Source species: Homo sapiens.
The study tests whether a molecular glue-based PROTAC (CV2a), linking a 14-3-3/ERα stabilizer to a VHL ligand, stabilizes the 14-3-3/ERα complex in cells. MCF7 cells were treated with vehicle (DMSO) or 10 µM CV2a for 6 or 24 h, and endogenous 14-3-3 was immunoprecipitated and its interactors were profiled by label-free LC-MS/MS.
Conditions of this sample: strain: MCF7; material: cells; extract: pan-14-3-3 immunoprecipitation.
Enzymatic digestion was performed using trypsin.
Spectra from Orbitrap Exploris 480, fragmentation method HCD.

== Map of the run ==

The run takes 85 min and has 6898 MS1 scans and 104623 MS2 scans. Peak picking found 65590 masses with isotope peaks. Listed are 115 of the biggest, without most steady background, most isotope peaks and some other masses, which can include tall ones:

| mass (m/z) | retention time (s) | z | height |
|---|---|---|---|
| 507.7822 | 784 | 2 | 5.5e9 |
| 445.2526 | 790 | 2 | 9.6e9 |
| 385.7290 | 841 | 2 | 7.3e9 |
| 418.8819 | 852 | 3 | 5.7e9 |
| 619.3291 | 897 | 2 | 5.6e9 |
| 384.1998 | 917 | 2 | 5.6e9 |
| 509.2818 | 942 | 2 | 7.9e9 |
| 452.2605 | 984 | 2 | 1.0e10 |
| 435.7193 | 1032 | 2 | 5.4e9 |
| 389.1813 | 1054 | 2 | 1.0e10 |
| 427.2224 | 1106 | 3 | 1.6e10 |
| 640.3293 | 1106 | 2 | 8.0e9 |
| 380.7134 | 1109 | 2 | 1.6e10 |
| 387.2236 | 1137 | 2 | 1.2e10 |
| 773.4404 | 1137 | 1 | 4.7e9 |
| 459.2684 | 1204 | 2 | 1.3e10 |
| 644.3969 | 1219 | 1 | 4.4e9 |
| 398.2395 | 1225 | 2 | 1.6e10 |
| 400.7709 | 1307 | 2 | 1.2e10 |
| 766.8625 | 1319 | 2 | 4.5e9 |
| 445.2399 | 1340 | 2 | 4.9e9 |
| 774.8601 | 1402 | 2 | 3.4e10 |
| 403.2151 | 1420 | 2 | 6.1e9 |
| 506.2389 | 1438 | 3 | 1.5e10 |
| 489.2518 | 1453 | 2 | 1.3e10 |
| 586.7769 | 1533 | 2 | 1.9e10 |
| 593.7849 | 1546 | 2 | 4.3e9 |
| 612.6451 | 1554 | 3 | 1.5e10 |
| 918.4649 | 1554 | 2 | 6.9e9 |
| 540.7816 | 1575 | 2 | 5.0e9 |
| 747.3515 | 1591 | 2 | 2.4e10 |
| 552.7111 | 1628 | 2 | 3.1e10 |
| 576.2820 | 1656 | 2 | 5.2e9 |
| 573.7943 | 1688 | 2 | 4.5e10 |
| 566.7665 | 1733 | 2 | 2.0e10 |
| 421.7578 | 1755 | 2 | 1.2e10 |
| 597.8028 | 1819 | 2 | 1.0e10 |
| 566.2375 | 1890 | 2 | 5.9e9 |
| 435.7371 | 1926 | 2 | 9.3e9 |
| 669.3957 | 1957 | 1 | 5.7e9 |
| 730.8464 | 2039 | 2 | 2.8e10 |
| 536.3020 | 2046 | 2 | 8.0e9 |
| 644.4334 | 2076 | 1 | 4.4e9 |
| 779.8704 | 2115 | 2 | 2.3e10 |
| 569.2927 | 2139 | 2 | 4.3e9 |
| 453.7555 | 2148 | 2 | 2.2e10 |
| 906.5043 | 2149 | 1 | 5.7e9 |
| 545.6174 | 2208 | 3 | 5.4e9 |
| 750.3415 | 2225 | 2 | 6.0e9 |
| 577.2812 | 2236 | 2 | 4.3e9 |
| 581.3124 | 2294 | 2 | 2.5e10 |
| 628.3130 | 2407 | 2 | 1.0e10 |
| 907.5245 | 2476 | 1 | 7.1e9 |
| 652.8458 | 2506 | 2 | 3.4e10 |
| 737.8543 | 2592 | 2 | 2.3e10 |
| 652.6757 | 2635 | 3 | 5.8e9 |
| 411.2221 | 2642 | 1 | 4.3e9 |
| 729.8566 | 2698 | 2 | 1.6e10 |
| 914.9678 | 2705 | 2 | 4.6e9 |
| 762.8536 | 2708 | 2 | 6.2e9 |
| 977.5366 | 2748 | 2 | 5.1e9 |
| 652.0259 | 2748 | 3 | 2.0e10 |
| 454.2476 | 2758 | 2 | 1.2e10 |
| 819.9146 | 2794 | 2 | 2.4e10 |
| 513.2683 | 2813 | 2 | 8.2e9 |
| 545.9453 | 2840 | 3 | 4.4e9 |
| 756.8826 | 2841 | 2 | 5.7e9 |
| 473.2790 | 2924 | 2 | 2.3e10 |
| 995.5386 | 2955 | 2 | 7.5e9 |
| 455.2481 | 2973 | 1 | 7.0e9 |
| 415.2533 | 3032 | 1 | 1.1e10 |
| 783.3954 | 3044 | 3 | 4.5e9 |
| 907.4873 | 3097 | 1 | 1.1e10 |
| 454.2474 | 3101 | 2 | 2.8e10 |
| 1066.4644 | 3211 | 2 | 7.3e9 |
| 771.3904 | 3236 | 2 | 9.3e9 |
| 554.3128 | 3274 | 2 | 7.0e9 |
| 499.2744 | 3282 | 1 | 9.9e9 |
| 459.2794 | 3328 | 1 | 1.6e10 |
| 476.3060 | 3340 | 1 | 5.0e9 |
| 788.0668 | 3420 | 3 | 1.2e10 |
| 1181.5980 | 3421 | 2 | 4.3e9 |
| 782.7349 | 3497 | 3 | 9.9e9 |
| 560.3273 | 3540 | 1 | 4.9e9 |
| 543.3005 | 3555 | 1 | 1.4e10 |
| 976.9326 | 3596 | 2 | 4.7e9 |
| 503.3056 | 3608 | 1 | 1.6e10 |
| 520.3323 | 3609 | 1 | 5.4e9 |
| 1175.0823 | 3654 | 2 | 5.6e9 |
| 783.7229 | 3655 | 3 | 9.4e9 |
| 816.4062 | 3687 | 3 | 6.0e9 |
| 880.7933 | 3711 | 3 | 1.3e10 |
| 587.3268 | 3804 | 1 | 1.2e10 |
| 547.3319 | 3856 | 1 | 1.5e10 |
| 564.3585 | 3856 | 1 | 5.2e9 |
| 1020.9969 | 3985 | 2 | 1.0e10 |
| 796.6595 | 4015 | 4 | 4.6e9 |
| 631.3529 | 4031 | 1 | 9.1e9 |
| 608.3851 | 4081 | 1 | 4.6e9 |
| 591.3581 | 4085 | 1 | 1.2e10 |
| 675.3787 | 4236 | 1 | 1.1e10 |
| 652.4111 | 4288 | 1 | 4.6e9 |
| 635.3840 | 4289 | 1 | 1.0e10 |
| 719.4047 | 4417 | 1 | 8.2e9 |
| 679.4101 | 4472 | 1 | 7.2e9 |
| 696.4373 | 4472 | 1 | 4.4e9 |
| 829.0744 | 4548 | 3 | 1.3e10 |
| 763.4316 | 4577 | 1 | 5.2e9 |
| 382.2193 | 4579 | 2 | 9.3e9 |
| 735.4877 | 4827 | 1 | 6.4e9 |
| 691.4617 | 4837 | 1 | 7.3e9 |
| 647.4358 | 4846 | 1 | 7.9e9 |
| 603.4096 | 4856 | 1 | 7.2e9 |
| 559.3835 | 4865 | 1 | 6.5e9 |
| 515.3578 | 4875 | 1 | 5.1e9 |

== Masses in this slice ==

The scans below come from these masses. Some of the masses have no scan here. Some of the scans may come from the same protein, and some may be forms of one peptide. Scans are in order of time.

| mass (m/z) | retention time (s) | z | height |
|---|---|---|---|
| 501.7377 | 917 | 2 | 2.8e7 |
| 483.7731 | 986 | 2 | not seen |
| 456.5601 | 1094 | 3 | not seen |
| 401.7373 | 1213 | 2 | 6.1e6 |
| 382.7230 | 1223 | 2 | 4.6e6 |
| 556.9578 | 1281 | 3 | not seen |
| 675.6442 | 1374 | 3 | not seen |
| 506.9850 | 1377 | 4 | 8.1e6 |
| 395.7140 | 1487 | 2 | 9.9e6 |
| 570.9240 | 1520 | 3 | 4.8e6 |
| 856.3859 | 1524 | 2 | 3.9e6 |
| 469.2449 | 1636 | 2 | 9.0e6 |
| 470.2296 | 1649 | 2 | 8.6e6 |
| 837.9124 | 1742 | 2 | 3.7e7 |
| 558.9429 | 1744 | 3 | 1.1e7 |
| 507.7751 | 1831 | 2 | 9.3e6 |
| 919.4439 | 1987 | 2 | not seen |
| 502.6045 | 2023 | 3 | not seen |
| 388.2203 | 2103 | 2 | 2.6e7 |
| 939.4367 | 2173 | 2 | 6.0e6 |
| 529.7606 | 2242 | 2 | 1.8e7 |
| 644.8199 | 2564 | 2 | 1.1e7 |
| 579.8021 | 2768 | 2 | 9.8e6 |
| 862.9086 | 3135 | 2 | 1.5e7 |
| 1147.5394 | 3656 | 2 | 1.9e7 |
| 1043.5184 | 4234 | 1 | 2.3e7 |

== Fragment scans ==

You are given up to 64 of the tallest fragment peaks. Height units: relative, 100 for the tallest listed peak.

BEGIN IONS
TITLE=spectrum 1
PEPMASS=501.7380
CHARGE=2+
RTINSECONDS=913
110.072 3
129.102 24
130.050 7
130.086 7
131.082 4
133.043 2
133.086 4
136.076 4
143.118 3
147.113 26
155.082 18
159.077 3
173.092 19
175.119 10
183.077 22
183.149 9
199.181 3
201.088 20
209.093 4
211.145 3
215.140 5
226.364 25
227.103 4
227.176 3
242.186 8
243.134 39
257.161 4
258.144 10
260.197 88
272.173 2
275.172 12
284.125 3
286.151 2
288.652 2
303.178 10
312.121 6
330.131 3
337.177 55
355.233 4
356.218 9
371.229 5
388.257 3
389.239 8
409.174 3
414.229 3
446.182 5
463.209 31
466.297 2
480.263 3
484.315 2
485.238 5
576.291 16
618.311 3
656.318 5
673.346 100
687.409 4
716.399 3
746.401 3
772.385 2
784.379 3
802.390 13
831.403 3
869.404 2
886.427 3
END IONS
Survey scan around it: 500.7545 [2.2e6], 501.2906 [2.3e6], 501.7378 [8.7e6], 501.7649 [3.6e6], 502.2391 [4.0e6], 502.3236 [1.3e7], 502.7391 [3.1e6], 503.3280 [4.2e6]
Sequence: EAEPLC[+57.0215]QR
Match confidence: 0.99
Protein: Kinesin light chain 4 (KLC4, Q9NSK0) (or a close relative)
Marked peaks: {"673.346": "y5", "337.177": "y5++", "463.209": "y3", "183.077": "b2-H2O", "201.088": "b2", "173.092": "a2", "576.291": "y4", "802.390": "y6", "175.119": "y1", "303.178": "y2", "183.149": "internal-PL-CO", "312.121": "b3-H2O", "656.318": "y5-NH3", "446.182": "y3-NH3", "227.103": "internal-EP", "209.093": "internal-EP-H2O", "784.379": "y6-H2O", "330.131": "b3", "211.145": "internal-PL", "409.174": "b4-H2O", "286.151": "y2-NH3", "288.652": "y4++", "133.043": "Imm-C(cam)"}

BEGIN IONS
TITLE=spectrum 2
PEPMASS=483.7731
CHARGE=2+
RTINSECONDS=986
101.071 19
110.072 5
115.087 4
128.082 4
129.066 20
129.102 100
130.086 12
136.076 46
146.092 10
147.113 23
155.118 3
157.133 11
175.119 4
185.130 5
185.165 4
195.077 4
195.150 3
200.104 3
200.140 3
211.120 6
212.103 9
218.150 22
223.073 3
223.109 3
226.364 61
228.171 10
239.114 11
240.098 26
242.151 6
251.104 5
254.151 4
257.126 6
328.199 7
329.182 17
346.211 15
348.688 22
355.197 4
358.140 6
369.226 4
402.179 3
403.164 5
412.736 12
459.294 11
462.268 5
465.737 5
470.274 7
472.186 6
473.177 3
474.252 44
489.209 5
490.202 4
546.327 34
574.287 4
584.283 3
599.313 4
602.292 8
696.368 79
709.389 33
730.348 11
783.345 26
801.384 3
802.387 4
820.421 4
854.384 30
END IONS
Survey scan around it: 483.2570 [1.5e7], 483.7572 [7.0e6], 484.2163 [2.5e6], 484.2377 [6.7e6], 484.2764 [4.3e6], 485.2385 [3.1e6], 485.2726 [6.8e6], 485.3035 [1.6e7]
Sequence: QLHELQAK
Match confidence: 0.98
Protein: PHD finger protein 21A (PHF21A, Q96BD5)
Marked peaks: {"129.102": "y1-H2O", "147.113": "y1", "218.150": "y2", "101.071": "a1", "329.182": "y3-NH3", "346.211": "y3", "130.086": "y1-NH3", "459.294": "y4", "328.199": "y3-H2O", "242.151": "b2", "110.072": "Imm-H", "820.421": "b7", "200.140": "y2-H2O"}

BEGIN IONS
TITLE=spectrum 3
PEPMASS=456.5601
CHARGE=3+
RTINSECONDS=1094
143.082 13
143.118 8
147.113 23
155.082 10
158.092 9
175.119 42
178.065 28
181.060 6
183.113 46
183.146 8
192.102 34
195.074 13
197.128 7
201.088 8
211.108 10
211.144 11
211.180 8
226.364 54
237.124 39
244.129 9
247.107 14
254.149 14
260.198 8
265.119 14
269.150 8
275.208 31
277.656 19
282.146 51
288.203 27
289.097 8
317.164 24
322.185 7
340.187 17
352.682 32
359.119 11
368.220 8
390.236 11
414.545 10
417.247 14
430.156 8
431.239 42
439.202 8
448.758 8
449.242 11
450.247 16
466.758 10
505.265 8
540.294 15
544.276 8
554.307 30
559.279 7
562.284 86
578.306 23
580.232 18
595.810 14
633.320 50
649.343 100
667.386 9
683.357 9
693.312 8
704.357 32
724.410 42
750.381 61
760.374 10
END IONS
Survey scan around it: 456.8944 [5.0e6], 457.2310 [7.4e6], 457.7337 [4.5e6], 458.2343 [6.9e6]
Sequence: C[+57.0215]QFAHGIHELR
Match confidence: 0.99
Protein: mRNA decay activator protein ZFP36L1 (ZFP36L1, Q07352)
Marked peaks: {"175.119": "y1", "724.410": "y6", "431.239": "y7++", "554.307": "y4", "288.203": "y2", "277.656": "y4++", "540.294": "y9++", "595.810": "y10-NH3++", "417.247": "y3", "466.758": "y8++", "158.092": "y1-NH3", "667.386": "y5", "289.097": "b2"}

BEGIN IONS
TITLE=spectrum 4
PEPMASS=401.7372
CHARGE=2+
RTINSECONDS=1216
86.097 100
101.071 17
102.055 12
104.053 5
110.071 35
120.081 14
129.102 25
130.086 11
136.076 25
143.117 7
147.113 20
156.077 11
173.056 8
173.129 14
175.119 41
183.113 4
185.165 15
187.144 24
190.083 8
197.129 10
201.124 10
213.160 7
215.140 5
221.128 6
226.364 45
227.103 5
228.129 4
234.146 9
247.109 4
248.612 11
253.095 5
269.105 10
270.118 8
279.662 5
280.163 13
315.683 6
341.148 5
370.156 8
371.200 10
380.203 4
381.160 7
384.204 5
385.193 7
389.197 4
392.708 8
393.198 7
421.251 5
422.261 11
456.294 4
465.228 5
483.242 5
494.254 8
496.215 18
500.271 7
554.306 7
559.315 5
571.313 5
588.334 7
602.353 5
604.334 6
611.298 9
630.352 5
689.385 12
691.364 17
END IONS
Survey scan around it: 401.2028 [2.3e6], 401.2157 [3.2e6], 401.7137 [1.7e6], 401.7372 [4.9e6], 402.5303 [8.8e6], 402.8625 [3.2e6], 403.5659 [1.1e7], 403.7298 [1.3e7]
Sequence: TLQEALK
Match confidence: 0.30
Also possible: other - 0.70
Protein: PHD finger protein 21A (PHF21A, Q96BD5) (or a close relative), if the peptide is right
Marked peaks: {"86.097": "Imm-L/I", "129.102": "y1-H2O", "187.144": "a2", "147.113": "y1", "101.071": "Imm-Q", "102.055": "Imm-E", "130.086": "y1-NH3", "197.129": "b2-H2O", "588.334": "y5", "571.313": "y5-NH3", "215.140": "b2"}

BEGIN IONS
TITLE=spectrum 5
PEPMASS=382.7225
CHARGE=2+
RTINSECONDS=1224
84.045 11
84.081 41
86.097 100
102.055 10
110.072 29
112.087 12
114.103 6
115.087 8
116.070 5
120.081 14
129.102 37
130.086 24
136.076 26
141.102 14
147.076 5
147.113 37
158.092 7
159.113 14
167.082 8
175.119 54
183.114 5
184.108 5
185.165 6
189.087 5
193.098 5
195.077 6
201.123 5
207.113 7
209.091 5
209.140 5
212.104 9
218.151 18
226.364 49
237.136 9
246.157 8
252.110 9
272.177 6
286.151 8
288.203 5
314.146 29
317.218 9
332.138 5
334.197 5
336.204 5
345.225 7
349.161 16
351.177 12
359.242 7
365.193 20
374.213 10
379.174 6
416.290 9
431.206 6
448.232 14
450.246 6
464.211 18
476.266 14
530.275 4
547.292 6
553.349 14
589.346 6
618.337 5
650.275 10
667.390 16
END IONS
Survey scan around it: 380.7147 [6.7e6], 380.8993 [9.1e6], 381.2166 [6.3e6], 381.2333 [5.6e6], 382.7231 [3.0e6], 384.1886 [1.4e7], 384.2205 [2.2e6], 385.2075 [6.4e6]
Sequence: PNHVVAK
Match confidence: 0.99
Protein: Large ribosomal subunit protein eL20 (RPL18A, Q02543)
Marked peaks: {"84.081": "Imm-K-NH3", "129.102": "y1-H2O", "147.113": "y1", "110.072": "Imm-H", "130.086": "y1-NH3", "218.151": "y2", "667.390": "y6", "349.161": "b3", "553.349": "y5", "448.232": "b4", "351.177": "internal-NHV", "374.213": "precursor-NH3++", "212.104": "b2", "317.218": "y3", "416.290": "y4", "431.206": "b4-NH3", "547.292": "b5", "450.246": "internal-NHVV", "195.077": "b2-NH3", "336.204": "internal-HVV", "201.123": "y2-NH3", "184.108": "a2", "334.197": "y6++", "618.337": "b6", "332.138": "b3-NH3", "530.275": "b5-NH3"}

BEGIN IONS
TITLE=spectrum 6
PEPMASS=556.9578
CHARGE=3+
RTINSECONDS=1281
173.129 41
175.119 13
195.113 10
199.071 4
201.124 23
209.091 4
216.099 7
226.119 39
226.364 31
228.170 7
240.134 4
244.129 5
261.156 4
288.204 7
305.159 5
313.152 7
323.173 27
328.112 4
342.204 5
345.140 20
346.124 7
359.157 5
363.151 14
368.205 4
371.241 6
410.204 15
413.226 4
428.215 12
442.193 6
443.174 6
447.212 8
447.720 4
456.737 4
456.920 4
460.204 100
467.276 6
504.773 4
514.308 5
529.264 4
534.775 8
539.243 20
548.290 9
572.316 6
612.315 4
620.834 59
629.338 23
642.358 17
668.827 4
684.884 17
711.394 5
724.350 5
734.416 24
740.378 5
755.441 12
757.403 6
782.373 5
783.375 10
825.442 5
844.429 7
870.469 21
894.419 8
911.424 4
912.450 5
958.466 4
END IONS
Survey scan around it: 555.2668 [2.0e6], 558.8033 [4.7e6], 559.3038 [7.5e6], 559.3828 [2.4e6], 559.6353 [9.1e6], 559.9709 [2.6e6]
Sequence: PNRVPFNSQGSNPVR
Match confidence: 0.90
Protein: WD repeat-containing protein 20 (WDR20, Q8TBZ3)
Marked peaks: {"629.338": "y6", "175.119": "y1", "844.429": "y8", "467.276": "b4", "572.316": "y5", "757.403": "y7", "371.241": "y3", "825.442": "b7", "711.394": "b6", "740.378": "y7-NH3", "413.226": "b7++", "456.737": "b8++", "368.205": "b3", "958.466": "y9", "612.315": "y6-NH3"}

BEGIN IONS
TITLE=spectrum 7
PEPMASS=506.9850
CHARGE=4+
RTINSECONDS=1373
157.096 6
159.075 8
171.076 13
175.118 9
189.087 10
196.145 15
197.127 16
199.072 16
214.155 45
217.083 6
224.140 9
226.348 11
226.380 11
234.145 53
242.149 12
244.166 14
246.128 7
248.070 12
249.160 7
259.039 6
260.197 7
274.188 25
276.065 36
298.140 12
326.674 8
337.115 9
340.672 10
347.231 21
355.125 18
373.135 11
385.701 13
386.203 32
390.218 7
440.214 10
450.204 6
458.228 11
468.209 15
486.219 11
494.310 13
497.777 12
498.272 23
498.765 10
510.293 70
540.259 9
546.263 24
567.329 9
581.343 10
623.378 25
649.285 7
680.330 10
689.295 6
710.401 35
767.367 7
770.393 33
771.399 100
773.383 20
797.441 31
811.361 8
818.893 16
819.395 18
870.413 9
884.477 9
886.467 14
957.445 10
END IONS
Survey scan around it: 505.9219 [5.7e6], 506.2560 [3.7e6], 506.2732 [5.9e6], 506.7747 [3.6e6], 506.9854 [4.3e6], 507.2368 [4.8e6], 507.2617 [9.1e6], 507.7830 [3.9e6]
Sequence: DC[+57.0215]LPEREPASC[+57.0215]ESPHLK
Match confidence: 0.90
Protein: Protein phosphatase Slingshot homolog 2 (SSH2, Q76I76)
Marked peaks: {"276.065": "b2", "546.263": "y14+++", "819.395": "y14++ isotope", "818.893": "y14++", "494.310": "y4", "248.070": "a2", "957.445": "y8", "581.343": "y5", "870.413": "y7", "260.197": "y2"}
Likely also present: ESSSIYISK, 2+, precursor 507.26. Ions: b2 217.083, y2 234.145, y3 347.231, y4 510.293, y5 623.378, y7 797.441, y8 884.477

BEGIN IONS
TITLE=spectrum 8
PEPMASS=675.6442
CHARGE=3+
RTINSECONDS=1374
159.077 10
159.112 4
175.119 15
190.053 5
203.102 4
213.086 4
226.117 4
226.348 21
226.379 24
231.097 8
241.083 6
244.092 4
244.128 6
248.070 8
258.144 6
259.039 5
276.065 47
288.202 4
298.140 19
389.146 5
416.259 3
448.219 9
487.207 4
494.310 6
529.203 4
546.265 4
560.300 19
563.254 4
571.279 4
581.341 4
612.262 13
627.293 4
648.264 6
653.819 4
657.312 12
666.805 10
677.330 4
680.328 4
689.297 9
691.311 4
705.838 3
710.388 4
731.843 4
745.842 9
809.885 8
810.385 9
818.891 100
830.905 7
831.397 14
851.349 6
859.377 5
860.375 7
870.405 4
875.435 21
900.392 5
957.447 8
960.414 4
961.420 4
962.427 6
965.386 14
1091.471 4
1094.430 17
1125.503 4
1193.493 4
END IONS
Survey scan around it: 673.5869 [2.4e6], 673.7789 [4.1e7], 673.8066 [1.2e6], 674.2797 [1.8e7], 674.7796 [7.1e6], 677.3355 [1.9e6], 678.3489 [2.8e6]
The same neutral mass as scan 7, in a different charge state and at about the same time. Recurring here: scan 7's b2, y4, y5, y8, y14++ and y14+++.
Sequence: DC[+57.0215]LPEREPASC[+57.0215]ESPHLK
Match confidence: 0.99
Protein: Protein phosphatase Slingshot homolog 2 (SSH2, Q76I76)
Marked peaks: {"818.891": "y14++", "276.065": "b2", "875.435": "y15++", "298.140": "internal-EPA", "810.385": "y14-NH3++", "248.070": "a2", "809.885": "y14-H2O++", "957.447": "y8", "494.310": "y4", "389.146": "b3", "900.392": "b7", "581.341": "y5", "710.388": "y6", "546.265": "y14+++", "705.838": "y12++"}

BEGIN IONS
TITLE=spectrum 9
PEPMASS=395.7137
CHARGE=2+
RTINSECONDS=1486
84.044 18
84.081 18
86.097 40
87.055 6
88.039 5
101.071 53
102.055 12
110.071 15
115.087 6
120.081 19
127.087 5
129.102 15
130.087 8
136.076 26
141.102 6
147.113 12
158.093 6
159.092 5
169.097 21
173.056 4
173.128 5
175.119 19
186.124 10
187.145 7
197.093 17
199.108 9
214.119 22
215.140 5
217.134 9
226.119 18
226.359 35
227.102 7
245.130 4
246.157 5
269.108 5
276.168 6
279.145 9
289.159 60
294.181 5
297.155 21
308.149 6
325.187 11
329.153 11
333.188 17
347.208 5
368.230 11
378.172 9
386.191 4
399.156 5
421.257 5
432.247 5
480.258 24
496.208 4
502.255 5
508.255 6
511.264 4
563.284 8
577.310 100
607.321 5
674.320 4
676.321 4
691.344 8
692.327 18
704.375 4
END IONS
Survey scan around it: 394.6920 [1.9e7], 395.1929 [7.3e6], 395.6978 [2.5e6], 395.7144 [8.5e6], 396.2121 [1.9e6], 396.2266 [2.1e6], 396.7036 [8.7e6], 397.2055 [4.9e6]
Sequence: VNPFSAR
Match confidence: 0.99
Protein: Dual specificity testis-specific protein kinase 2 (TESK2, Q96S53)
Marked peaks: {"577.310": "y5", "289.159": "y5++", "480.258": "y4", "214.119": "b2", "175.119": "y1", "120.081": "Imm-F", "197.093": "b2-NH3", "333.188": "y3", "186.124": "a2", "87.055": "Imm-N", "158.093": "y1-NH3", "246.157": "y2", "674.320": "y6-NH3"}

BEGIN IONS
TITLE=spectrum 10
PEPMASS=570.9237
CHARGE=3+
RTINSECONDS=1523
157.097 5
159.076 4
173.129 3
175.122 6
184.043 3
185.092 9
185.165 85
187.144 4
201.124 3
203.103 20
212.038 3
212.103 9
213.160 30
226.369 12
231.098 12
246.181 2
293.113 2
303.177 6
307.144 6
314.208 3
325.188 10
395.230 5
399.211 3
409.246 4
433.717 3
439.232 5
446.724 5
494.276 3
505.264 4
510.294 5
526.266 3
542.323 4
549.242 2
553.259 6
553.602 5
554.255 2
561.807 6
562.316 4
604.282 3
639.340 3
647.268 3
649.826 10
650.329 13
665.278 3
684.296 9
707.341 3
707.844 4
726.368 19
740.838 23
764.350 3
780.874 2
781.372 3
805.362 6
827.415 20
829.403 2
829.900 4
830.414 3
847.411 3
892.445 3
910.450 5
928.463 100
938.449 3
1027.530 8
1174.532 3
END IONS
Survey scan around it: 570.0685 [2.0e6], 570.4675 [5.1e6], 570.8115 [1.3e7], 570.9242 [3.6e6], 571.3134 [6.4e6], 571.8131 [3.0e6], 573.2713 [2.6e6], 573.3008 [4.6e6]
Sequence: TELC[+57.0215]RPFEENGAC[+57.0215]K
Match confidence: 0.90
Protein: mRNA decay activator protein ZFP36L1 (ZFP36L1, Q07352)
Marked peaks: {"740.838": "y12++", "203.103": "a2", "231.098": "b2", "684.296": "y11++", "307.144": "y2", "805.362": "y13++", "604.282": "y10++", "549.242": "y5"}
Likely also present: LVTTSETYVK, 2+, precursor 570.81. Ions: b2 213.160, y2 246.181, b3 314.208, y3 409.246, y4 510.294, y5 639.340, y6 726.368, y7 827.415, y8 928.463, y9 1027.530

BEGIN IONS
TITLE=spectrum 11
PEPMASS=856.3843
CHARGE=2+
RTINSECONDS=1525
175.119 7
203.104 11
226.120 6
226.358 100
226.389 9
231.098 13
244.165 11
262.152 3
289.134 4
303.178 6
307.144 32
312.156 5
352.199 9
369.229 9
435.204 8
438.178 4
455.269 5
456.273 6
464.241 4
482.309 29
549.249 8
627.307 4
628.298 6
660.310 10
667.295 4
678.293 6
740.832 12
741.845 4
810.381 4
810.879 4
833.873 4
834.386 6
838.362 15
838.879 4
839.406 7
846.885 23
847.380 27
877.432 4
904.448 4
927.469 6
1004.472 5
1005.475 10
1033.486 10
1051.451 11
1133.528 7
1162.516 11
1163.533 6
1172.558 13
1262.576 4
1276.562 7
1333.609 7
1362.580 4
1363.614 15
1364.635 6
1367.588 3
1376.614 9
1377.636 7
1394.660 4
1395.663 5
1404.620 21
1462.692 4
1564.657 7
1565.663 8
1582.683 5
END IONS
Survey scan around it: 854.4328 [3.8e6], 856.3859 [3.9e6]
Sequence: TELC[+57.0215]RPFEENGAC[+57.0215]K at M+1
Match confidence: 0.99
Protein: mRNA decay activator protein ZFP36L1 (ZFP36L1, Q07352)
Marked peaks: {"307.144": "y2", "847.380": "precursor-NH3++", "846.885": "precursor-H2O++", "1404.620": "b12", "231.098": "b2", "740.832": "y12++", "1162.516": "b9", "203.104": "a2", "1051.451": "y9", "660.310": "b5", "1033.486": "b8", "435.204": "y4", "1565.663": "b13 isotope", "549.249": "y5", "1333.609": "b11", "1564.657": "b13", "1276.562": "b10", "678.293": "y6", "667.295": "b11++", "904.448": "b7", "289.134": "y2-H2O", "1367.588": "y11"}

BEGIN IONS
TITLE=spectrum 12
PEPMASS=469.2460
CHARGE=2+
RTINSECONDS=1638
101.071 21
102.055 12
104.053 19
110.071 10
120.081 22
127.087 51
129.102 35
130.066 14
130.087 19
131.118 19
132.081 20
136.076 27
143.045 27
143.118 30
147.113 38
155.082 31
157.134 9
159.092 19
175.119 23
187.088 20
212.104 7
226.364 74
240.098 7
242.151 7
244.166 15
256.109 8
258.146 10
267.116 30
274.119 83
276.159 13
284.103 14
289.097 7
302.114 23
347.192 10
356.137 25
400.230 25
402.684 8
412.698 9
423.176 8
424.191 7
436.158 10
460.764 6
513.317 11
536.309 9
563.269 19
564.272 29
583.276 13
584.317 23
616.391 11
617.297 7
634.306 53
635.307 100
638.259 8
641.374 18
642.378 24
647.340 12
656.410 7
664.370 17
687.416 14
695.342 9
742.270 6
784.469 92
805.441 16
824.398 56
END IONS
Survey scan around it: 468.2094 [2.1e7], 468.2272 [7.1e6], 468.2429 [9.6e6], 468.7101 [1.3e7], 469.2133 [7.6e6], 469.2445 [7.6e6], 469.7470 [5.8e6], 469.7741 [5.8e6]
Sequence: IC[+57.0215]QFIEK
Match confidence: 0.98
Protein: Extended synaptotagmin-2 (ESYT2, A0FGR8)
Marked peaks: {"274.119": "b2", "824.398": "y6", "147.113": "y1", "129.102": "y1-H2O", "120.081": "Imm-F", "101.071": "Imm-Q", "130.087": "y1-NH3", "664.370": "y5", "276.159": "y2", "102.055": "Imm-E", "647.340": "y5-NH3", "258.146": "y2-H2O", "412.698": "y6++", "536.309": "y4", "256.109": "b2-H2O"}

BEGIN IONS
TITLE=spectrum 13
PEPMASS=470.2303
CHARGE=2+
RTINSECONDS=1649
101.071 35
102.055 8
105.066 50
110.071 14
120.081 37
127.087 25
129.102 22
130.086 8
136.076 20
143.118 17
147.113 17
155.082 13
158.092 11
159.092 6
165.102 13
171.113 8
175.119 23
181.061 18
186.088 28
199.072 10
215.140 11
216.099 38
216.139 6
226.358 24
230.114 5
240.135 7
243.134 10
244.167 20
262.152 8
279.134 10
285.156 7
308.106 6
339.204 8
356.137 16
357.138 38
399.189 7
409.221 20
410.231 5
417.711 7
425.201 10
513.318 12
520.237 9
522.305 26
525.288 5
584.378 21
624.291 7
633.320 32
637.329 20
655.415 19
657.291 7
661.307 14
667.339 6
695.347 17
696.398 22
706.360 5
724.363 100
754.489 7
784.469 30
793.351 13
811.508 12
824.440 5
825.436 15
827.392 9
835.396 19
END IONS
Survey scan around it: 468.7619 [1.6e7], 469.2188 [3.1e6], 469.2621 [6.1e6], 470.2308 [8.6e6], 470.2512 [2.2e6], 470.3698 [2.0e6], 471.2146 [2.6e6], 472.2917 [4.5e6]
Sequence: SQSDIFSR
Match confidence: 0.99
Protein: Dual specificity testis-specific protein kinase 2 (TESK2, Q96S53)
Marked peaks: {"724.363": "y6", "216.099": "b2", "120.081": "Imm-F", "101.071": "Imm-Q", "522.305": "y4", "175.119": "y1", "637.329": "y5", "409.221": "y3", "835.396": "y7-NH3", "158.092": "y1-NH3", "199.072": "b2-NH3", "262.152": "y2", "417.711": "y7-H2O++", "706.360": "y6-H2O"}

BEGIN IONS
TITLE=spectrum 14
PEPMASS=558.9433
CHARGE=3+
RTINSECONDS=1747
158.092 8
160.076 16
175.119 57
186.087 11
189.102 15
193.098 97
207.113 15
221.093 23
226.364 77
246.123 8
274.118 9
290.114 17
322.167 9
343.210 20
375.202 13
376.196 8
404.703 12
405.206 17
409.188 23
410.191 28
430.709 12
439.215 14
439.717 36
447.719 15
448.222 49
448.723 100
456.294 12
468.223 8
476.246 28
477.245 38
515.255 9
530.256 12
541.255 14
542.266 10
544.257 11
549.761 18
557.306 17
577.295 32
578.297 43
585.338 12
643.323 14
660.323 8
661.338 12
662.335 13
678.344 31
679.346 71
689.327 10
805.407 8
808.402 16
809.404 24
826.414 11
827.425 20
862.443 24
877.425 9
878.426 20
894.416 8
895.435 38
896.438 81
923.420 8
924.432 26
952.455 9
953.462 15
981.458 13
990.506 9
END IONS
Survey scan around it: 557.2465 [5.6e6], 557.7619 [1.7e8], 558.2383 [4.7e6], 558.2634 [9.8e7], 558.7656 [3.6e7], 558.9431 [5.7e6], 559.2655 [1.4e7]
Sequence: GQGATAAQQGGYEIPAR
Match confidence: 0.90
Protein: Kinesin light chain 4 (KLC4, Q9NSK0)
Marked peaks: {"175.119": "y1", "862.443": "y8", "809.404": "y16++", "343.210": "y3", "456.294": "y4", "585.338": "y5", "186.087": "b2", "990.506": "y9", "158.092": "a2", "468.223": "b6-H2O"}

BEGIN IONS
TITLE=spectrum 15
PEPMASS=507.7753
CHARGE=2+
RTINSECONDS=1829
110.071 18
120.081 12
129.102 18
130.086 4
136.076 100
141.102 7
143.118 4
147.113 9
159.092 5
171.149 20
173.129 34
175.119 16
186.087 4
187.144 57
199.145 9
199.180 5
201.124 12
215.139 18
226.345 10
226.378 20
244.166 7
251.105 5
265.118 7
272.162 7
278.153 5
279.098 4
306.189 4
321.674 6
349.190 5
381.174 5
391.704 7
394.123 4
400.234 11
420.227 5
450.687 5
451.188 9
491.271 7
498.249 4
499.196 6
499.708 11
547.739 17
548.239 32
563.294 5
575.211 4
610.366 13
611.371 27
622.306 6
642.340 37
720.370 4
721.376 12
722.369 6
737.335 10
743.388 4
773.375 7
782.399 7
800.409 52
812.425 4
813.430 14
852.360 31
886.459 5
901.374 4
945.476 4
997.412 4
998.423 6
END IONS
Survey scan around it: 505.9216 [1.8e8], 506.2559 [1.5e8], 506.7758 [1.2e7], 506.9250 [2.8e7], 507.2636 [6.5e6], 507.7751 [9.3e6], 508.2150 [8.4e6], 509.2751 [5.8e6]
Sequence: TLGTPLC[+57.0215]PR
Match confidence: 0.99
Protein: WD repeat-containing protein 20 (WDR20, Q8TBZ3)
Marked peaks: {"187.144": "a2", "800.409": "y7", "642.340": "y5", "215.139": "b2", "175.119": "y1", "391.704": "y7-H2O++", "244.166": "a3", "782.399": "y7-H2O", "272.162": "b3", "321.674": "y5++"}
Likely also present: YDDMAAAMK, 2+, precursor 508.22. Ions: y1 147.113, y2 278.153, b2 279.098, y3 349.190, b3 394.123, y4 420.227, y6 622.306, y7 737.335, y8 852.360

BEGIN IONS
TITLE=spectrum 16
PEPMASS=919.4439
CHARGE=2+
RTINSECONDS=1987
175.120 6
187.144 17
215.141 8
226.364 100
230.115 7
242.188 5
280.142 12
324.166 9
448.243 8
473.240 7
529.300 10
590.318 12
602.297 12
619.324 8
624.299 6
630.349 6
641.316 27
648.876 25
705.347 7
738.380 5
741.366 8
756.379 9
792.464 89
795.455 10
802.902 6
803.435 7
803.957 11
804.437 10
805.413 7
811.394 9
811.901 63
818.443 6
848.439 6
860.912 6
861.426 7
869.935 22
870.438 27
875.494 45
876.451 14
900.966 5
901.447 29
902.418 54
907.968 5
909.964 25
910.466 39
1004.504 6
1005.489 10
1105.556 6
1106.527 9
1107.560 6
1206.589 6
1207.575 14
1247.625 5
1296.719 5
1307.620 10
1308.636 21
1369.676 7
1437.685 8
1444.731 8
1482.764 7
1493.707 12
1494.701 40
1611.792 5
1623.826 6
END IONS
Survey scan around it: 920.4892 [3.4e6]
Sequence: no peptide assigned
Seems to contain ions of: TLKGETTTEAVDAATAEK, 2+, precursor 918.47. Ions: b2 215.141, y4 448.243, b5 529.300, y6 590.318, b6 630.349, y12 1206.589

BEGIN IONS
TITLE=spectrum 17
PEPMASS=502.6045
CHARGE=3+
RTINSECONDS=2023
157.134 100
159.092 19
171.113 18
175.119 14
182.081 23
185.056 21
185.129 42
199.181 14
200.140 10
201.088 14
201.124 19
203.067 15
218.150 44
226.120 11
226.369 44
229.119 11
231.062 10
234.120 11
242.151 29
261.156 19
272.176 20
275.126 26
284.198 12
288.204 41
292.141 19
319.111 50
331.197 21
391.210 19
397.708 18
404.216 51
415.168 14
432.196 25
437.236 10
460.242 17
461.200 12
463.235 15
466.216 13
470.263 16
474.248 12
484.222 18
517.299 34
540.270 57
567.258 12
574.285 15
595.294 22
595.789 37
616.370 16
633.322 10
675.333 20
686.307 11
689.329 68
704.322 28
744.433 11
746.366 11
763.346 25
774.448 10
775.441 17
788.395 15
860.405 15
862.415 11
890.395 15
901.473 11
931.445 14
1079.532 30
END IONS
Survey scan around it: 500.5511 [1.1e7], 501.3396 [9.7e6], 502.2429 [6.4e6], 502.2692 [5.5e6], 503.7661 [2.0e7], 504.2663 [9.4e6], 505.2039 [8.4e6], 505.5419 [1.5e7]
Sequence: ALIQPGHVPEMANK at M+1
Match confidence: 0.90
Protein: Protein phosphatase Slingshot homolog 2 (SSH2, Q76I76)
Marked peaks: {"157.134": "a2", "689.329": "y6", "540.270": "y10++", "185.129": "b2", "595.789": "y11-NH3++", "1079.532": "y10", "595.294": "y11-H2O++", "261.156": "y2", "391.210": "internal-PGHV", "292.141": "internal-PGH", "788.395": "y7", "463.235": "y4"}

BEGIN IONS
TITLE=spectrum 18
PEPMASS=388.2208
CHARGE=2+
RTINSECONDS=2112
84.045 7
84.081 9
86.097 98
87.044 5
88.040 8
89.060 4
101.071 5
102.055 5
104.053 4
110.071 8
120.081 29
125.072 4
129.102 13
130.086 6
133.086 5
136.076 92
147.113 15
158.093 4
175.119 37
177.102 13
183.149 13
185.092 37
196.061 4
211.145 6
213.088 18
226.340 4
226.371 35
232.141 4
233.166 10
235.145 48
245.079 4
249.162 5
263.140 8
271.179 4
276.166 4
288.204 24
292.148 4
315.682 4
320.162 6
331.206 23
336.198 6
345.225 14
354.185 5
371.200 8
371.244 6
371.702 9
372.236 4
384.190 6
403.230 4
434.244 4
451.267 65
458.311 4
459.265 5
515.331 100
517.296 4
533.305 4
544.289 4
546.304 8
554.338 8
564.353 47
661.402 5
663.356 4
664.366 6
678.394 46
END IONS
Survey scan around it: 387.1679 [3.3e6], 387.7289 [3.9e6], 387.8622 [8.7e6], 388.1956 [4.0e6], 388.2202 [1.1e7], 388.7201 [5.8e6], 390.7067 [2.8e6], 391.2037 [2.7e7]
Sequence: not identified

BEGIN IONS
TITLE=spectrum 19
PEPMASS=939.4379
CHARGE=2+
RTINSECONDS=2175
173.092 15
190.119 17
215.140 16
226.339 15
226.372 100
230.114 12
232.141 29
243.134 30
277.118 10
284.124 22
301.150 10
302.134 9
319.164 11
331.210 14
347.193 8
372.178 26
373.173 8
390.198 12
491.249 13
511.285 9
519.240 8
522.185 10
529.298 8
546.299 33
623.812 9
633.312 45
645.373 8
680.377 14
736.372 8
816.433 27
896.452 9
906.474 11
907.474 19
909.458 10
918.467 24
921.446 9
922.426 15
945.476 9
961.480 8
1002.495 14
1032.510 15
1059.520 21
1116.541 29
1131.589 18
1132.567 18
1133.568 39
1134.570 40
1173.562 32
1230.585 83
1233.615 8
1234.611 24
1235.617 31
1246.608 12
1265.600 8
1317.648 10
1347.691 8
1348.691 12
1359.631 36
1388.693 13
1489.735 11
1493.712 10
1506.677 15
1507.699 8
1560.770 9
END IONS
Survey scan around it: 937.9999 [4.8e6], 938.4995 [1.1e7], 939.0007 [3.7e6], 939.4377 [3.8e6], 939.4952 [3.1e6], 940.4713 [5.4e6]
Sequence: LEEFEGGGGGEGNVSQVGR
Match confidence: 0.99
Protein: Dual specificity testis-specific protein kinase 2 (TESK2, Q96S53)
Marked peaks: {"1230.585": "y14", "1359.631": "y15", "546.299": "y5", "1173.562": "y13", "243.134": "b2", "1116.541": "y12", "232.141": "y2", "816.433": "y8", "372.178": "b3", "1059.520": "y11", "215.140": "a2", "331.210": "y3", "1002.495": "y10", "301.150": "internal-NVS", "945.476": "y9", "645.373": "y6"}

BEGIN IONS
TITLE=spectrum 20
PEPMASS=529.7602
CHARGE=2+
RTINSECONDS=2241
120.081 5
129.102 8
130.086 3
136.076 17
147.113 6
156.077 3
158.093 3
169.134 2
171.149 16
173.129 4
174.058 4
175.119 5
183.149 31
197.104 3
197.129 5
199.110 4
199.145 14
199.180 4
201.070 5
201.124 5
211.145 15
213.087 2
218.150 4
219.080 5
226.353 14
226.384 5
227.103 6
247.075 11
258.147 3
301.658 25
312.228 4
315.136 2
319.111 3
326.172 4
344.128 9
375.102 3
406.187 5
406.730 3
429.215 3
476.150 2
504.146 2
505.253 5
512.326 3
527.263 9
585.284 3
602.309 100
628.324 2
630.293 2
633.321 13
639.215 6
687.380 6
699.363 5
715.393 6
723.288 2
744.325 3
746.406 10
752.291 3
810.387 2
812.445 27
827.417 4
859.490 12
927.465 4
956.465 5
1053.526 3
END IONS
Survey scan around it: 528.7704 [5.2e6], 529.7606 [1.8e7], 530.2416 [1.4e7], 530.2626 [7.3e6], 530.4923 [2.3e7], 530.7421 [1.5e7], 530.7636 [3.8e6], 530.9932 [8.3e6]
Sequence: MDPLPVAC[+57.0215]R
Match confidence: 0.99
Protein: Protein phosphatase Slingshot homolog 2 (SSH2, Q76I76)
Marked peaks: {"602.309": "y5", "183.149": "internal-PL-CO", "812.445": "y7", "301.658": "y5++", "211.145": "internal-PL", "247.075": "b2", "344.128": "b3", "715.393": "y6", "219.080": "a2", "406.187": "y3", "175.119": "y1", "505.253": "y4", "197.129": "internal-PV", "326.172": "internal-DPL", "927.465": "y8", "158.093": "y1-NH3", "406.730": "y7++", "585.284": "y5-NH3", "213.087": "internal-DP", "169.134": "internal-PV-CO"}
Likely also present: VVLIGESGVGK, 2+, precursor 529.32. Ions: y1 147.113, b2 199.145, b3 312.228, y7 633.321, y8 746.406, y9 859.490

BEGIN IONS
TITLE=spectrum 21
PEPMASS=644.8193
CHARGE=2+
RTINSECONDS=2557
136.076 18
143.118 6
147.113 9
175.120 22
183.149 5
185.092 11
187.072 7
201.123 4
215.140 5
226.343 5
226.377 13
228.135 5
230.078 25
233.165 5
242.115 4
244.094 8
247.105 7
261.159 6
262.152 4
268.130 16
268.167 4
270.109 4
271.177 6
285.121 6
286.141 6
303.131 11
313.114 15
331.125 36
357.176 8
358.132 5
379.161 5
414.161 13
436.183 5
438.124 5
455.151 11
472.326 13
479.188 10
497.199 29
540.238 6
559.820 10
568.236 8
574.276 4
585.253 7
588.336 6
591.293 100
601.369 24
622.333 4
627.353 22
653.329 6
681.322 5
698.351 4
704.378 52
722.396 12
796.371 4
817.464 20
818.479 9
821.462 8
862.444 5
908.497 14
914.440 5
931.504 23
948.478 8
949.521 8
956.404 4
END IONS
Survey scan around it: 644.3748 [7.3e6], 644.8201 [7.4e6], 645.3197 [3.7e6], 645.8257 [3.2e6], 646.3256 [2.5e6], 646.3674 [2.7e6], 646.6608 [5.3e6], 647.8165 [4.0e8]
Sequence: GGDQNLLPTMSR
Match confidence: 0.99
Protein: GRB10-interacting GYF protein 1 (GIGYF1, O75420)
Marked peaks: {"591.293": "y5", "704.378": "y6", "230.078": "b3", "931.504": "y8", "175.120": "y1", "817.464": "y7", "455.151": "b5-NH3", "568.236": "b6-NH3", "681.322": "b7-NH3", "358.132": "b4", "262.152": "y2", "698.351": "b7"}

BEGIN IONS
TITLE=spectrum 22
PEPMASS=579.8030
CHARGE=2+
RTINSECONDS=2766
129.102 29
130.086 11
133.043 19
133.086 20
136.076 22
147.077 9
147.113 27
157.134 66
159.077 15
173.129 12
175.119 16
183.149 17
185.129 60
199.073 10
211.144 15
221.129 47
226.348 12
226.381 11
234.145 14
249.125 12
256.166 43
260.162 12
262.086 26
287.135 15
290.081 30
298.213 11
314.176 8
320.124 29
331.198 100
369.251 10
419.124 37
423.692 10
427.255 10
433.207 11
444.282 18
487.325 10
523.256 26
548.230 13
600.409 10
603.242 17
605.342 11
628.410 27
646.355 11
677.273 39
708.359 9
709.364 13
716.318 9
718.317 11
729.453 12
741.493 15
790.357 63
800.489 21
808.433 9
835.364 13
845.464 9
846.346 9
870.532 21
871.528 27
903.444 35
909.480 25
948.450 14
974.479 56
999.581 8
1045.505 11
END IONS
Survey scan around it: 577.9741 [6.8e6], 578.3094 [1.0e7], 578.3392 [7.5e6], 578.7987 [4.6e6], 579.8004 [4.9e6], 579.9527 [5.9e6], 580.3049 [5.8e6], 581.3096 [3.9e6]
Sequence: ALALLEDEER
Match confidence: 0.99
Protein: Extended synaptotagmin-2 (ESYT2, A0FGR8)
Marked peaks: {"157.134": "a2", "790.357": "y6", "185.129": "b2", "974.479": "y8", "256.166": "b3", "677.273": "y5", "903.444": "y7", "175.119": "y1", "287.135": "y2-NH3", "548.230": "y4", "298.213": "internal-LAL", "433.207": "y3", "427.255": "internal-ALLE", "369.251": "b4"}

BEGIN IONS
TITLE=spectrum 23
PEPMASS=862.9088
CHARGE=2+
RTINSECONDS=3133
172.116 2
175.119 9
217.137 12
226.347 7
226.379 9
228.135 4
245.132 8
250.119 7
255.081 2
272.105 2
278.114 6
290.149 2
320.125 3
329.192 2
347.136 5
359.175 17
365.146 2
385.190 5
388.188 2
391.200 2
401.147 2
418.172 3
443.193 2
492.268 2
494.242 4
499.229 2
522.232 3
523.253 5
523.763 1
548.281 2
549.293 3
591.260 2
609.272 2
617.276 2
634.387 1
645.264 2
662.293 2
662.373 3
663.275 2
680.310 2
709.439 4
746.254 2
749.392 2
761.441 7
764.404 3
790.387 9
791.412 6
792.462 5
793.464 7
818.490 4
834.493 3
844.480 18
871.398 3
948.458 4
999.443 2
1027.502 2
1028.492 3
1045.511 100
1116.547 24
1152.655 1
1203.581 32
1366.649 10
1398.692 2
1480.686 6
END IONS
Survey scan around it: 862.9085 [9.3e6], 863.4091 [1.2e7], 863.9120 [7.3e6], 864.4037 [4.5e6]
Sequence: MLNYSAPSAGGC[+57.0215]LLDR
Match confidence: 0.99
Protein: mRNA decay activator protein ZFP36L1 (ZFP36L1, Q07352)
Marked peaks: {"1045.511": "y10", "1203.581": "y12", "1116.547": "y11", "359.175": "b3", "217.137": "a2", "1366.649": "y13", "175.119": "y1", "790.387": "y7", "245.132": "b2", "250.119": "internal-NY-CO", "278.114": "internal-NY", "1480.686": "y14", "347.136": "internal-NYS-H2O", "948.458": "y9", "228.135": "internal-LN", "1028.492": "y10-NH3", "680.310": "b6", "663.275": "b6-NH3", "1027.502": "y10-H2O", "365.146": "internal-NYS", "662.293": "b6-H2O", "609.272": "b5", "290.149": "y2", "391.200": "internal-LNY", "591.260": "b5-H2O"}

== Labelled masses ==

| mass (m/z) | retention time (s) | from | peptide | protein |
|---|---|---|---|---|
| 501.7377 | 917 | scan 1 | EAEPLC[+57.0215]QR | KLC4 (or a close relative) |
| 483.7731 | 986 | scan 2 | QLHELQAK | PHF21A |
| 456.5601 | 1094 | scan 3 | C[+57.0215]QFAHGIHELR | ZFP36L1 |
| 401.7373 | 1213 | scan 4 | TLQEALK (only a guess) | PHF21A (or a close relative), if the peptide is right |
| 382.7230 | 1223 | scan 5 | PNHVVAK | RPL18A |
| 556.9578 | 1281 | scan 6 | PNRVPFNSQGSNPVR | WDR20 |
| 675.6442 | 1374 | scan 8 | DC[+57.0215]LPEREPASC[+57.0215]ESPHLK | SSH2 |
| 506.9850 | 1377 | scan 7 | DC[+57.0215]LPEREPASC[+57.0215]ESPHLK | SSH2 |
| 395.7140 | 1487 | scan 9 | VNPFSAR | TESK2 |
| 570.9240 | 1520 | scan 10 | TELC[+57.0215]RPFEENGAC[+57.0215]K | ZFP36L1 |
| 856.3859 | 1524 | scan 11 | TELC[+57.0215]RPFEENGAC[+57.0215]K at M+1 | ZFP36L1 |
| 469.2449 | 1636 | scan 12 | IC[+57.0215]QFIEK | ESYT2 |
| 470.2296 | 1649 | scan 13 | SQSDIFSR | TESK2 |
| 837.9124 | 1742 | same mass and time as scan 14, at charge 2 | GQGATAAQQGGYEIPAR | KLC4 |
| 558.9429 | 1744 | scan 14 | GQGATAAQQGGYEIPAR | KLC4 |
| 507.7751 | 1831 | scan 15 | TLGTPLC[+57.0215]PR | WDR20 |
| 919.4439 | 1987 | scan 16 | unlabelled | - |
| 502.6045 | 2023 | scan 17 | ALIQPGHVPEMANK at M+1 | SSH2 |
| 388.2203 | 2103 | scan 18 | unlabelled | - |
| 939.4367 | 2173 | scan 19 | LEEFEGGGGGEGNVSQVGR | TESK2 |
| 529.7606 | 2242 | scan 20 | MDPLPVAC[+57.0215]R | SSH2 |
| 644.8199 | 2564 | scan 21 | GGDQNLLPTMSR | GIGYF1 |
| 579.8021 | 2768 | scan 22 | ALALLEDEER | ESYT2 |
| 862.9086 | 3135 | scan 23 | MLNYSAPSAGGC[+57.0215]LLDR | ZFP36L1 |
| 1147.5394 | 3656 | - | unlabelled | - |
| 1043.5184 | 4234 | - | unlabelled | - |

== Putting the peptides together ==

- Scans 1 and 14: 2 peptides of Kinesin light chain 4 (KLC4, Q9NSK0). These scans cover residues 194-210 and 313-320 of its 619 residues. 1 of the peptides could also come from a close relative.
- Scans 3, 10, 11 and 23: 3 peptides of mRNA decay activator protein ZFP36L1 (ZFP36L1, Q07352). These scans cover residues 23-38, 117-130 and 135-145 of its 338 residues.
- Scans 6 and 15: 2 peptides of WD repeat-containing protein 20 (WDR20, Q8TBZ3). These scans cover residues 35-49 and 508-516 of its 569 residues.
- Scans 7, 8, 17 and 20: 3 peptides of Protein phosphatase Slingshot homolog 2 (SSH2, Q76I76). These scans cover residues 575-588, 1203-1211 and 1271-1287 of its 1423 residues.
- Scans 9, 13 and 19: 3 peptides of Dual specificity testis-specific protein kinase 2 (TESK2, Q96S53). These scans cover residues 19-37, 367-374 and 399-405 of its 571 residues.
- Scans 12 and 22: 2 peptides of Extended synaptotagmin-2 (ESYT2, A0FGR8). These scans cover residues 163-172 and 209-215 of its 921 residues.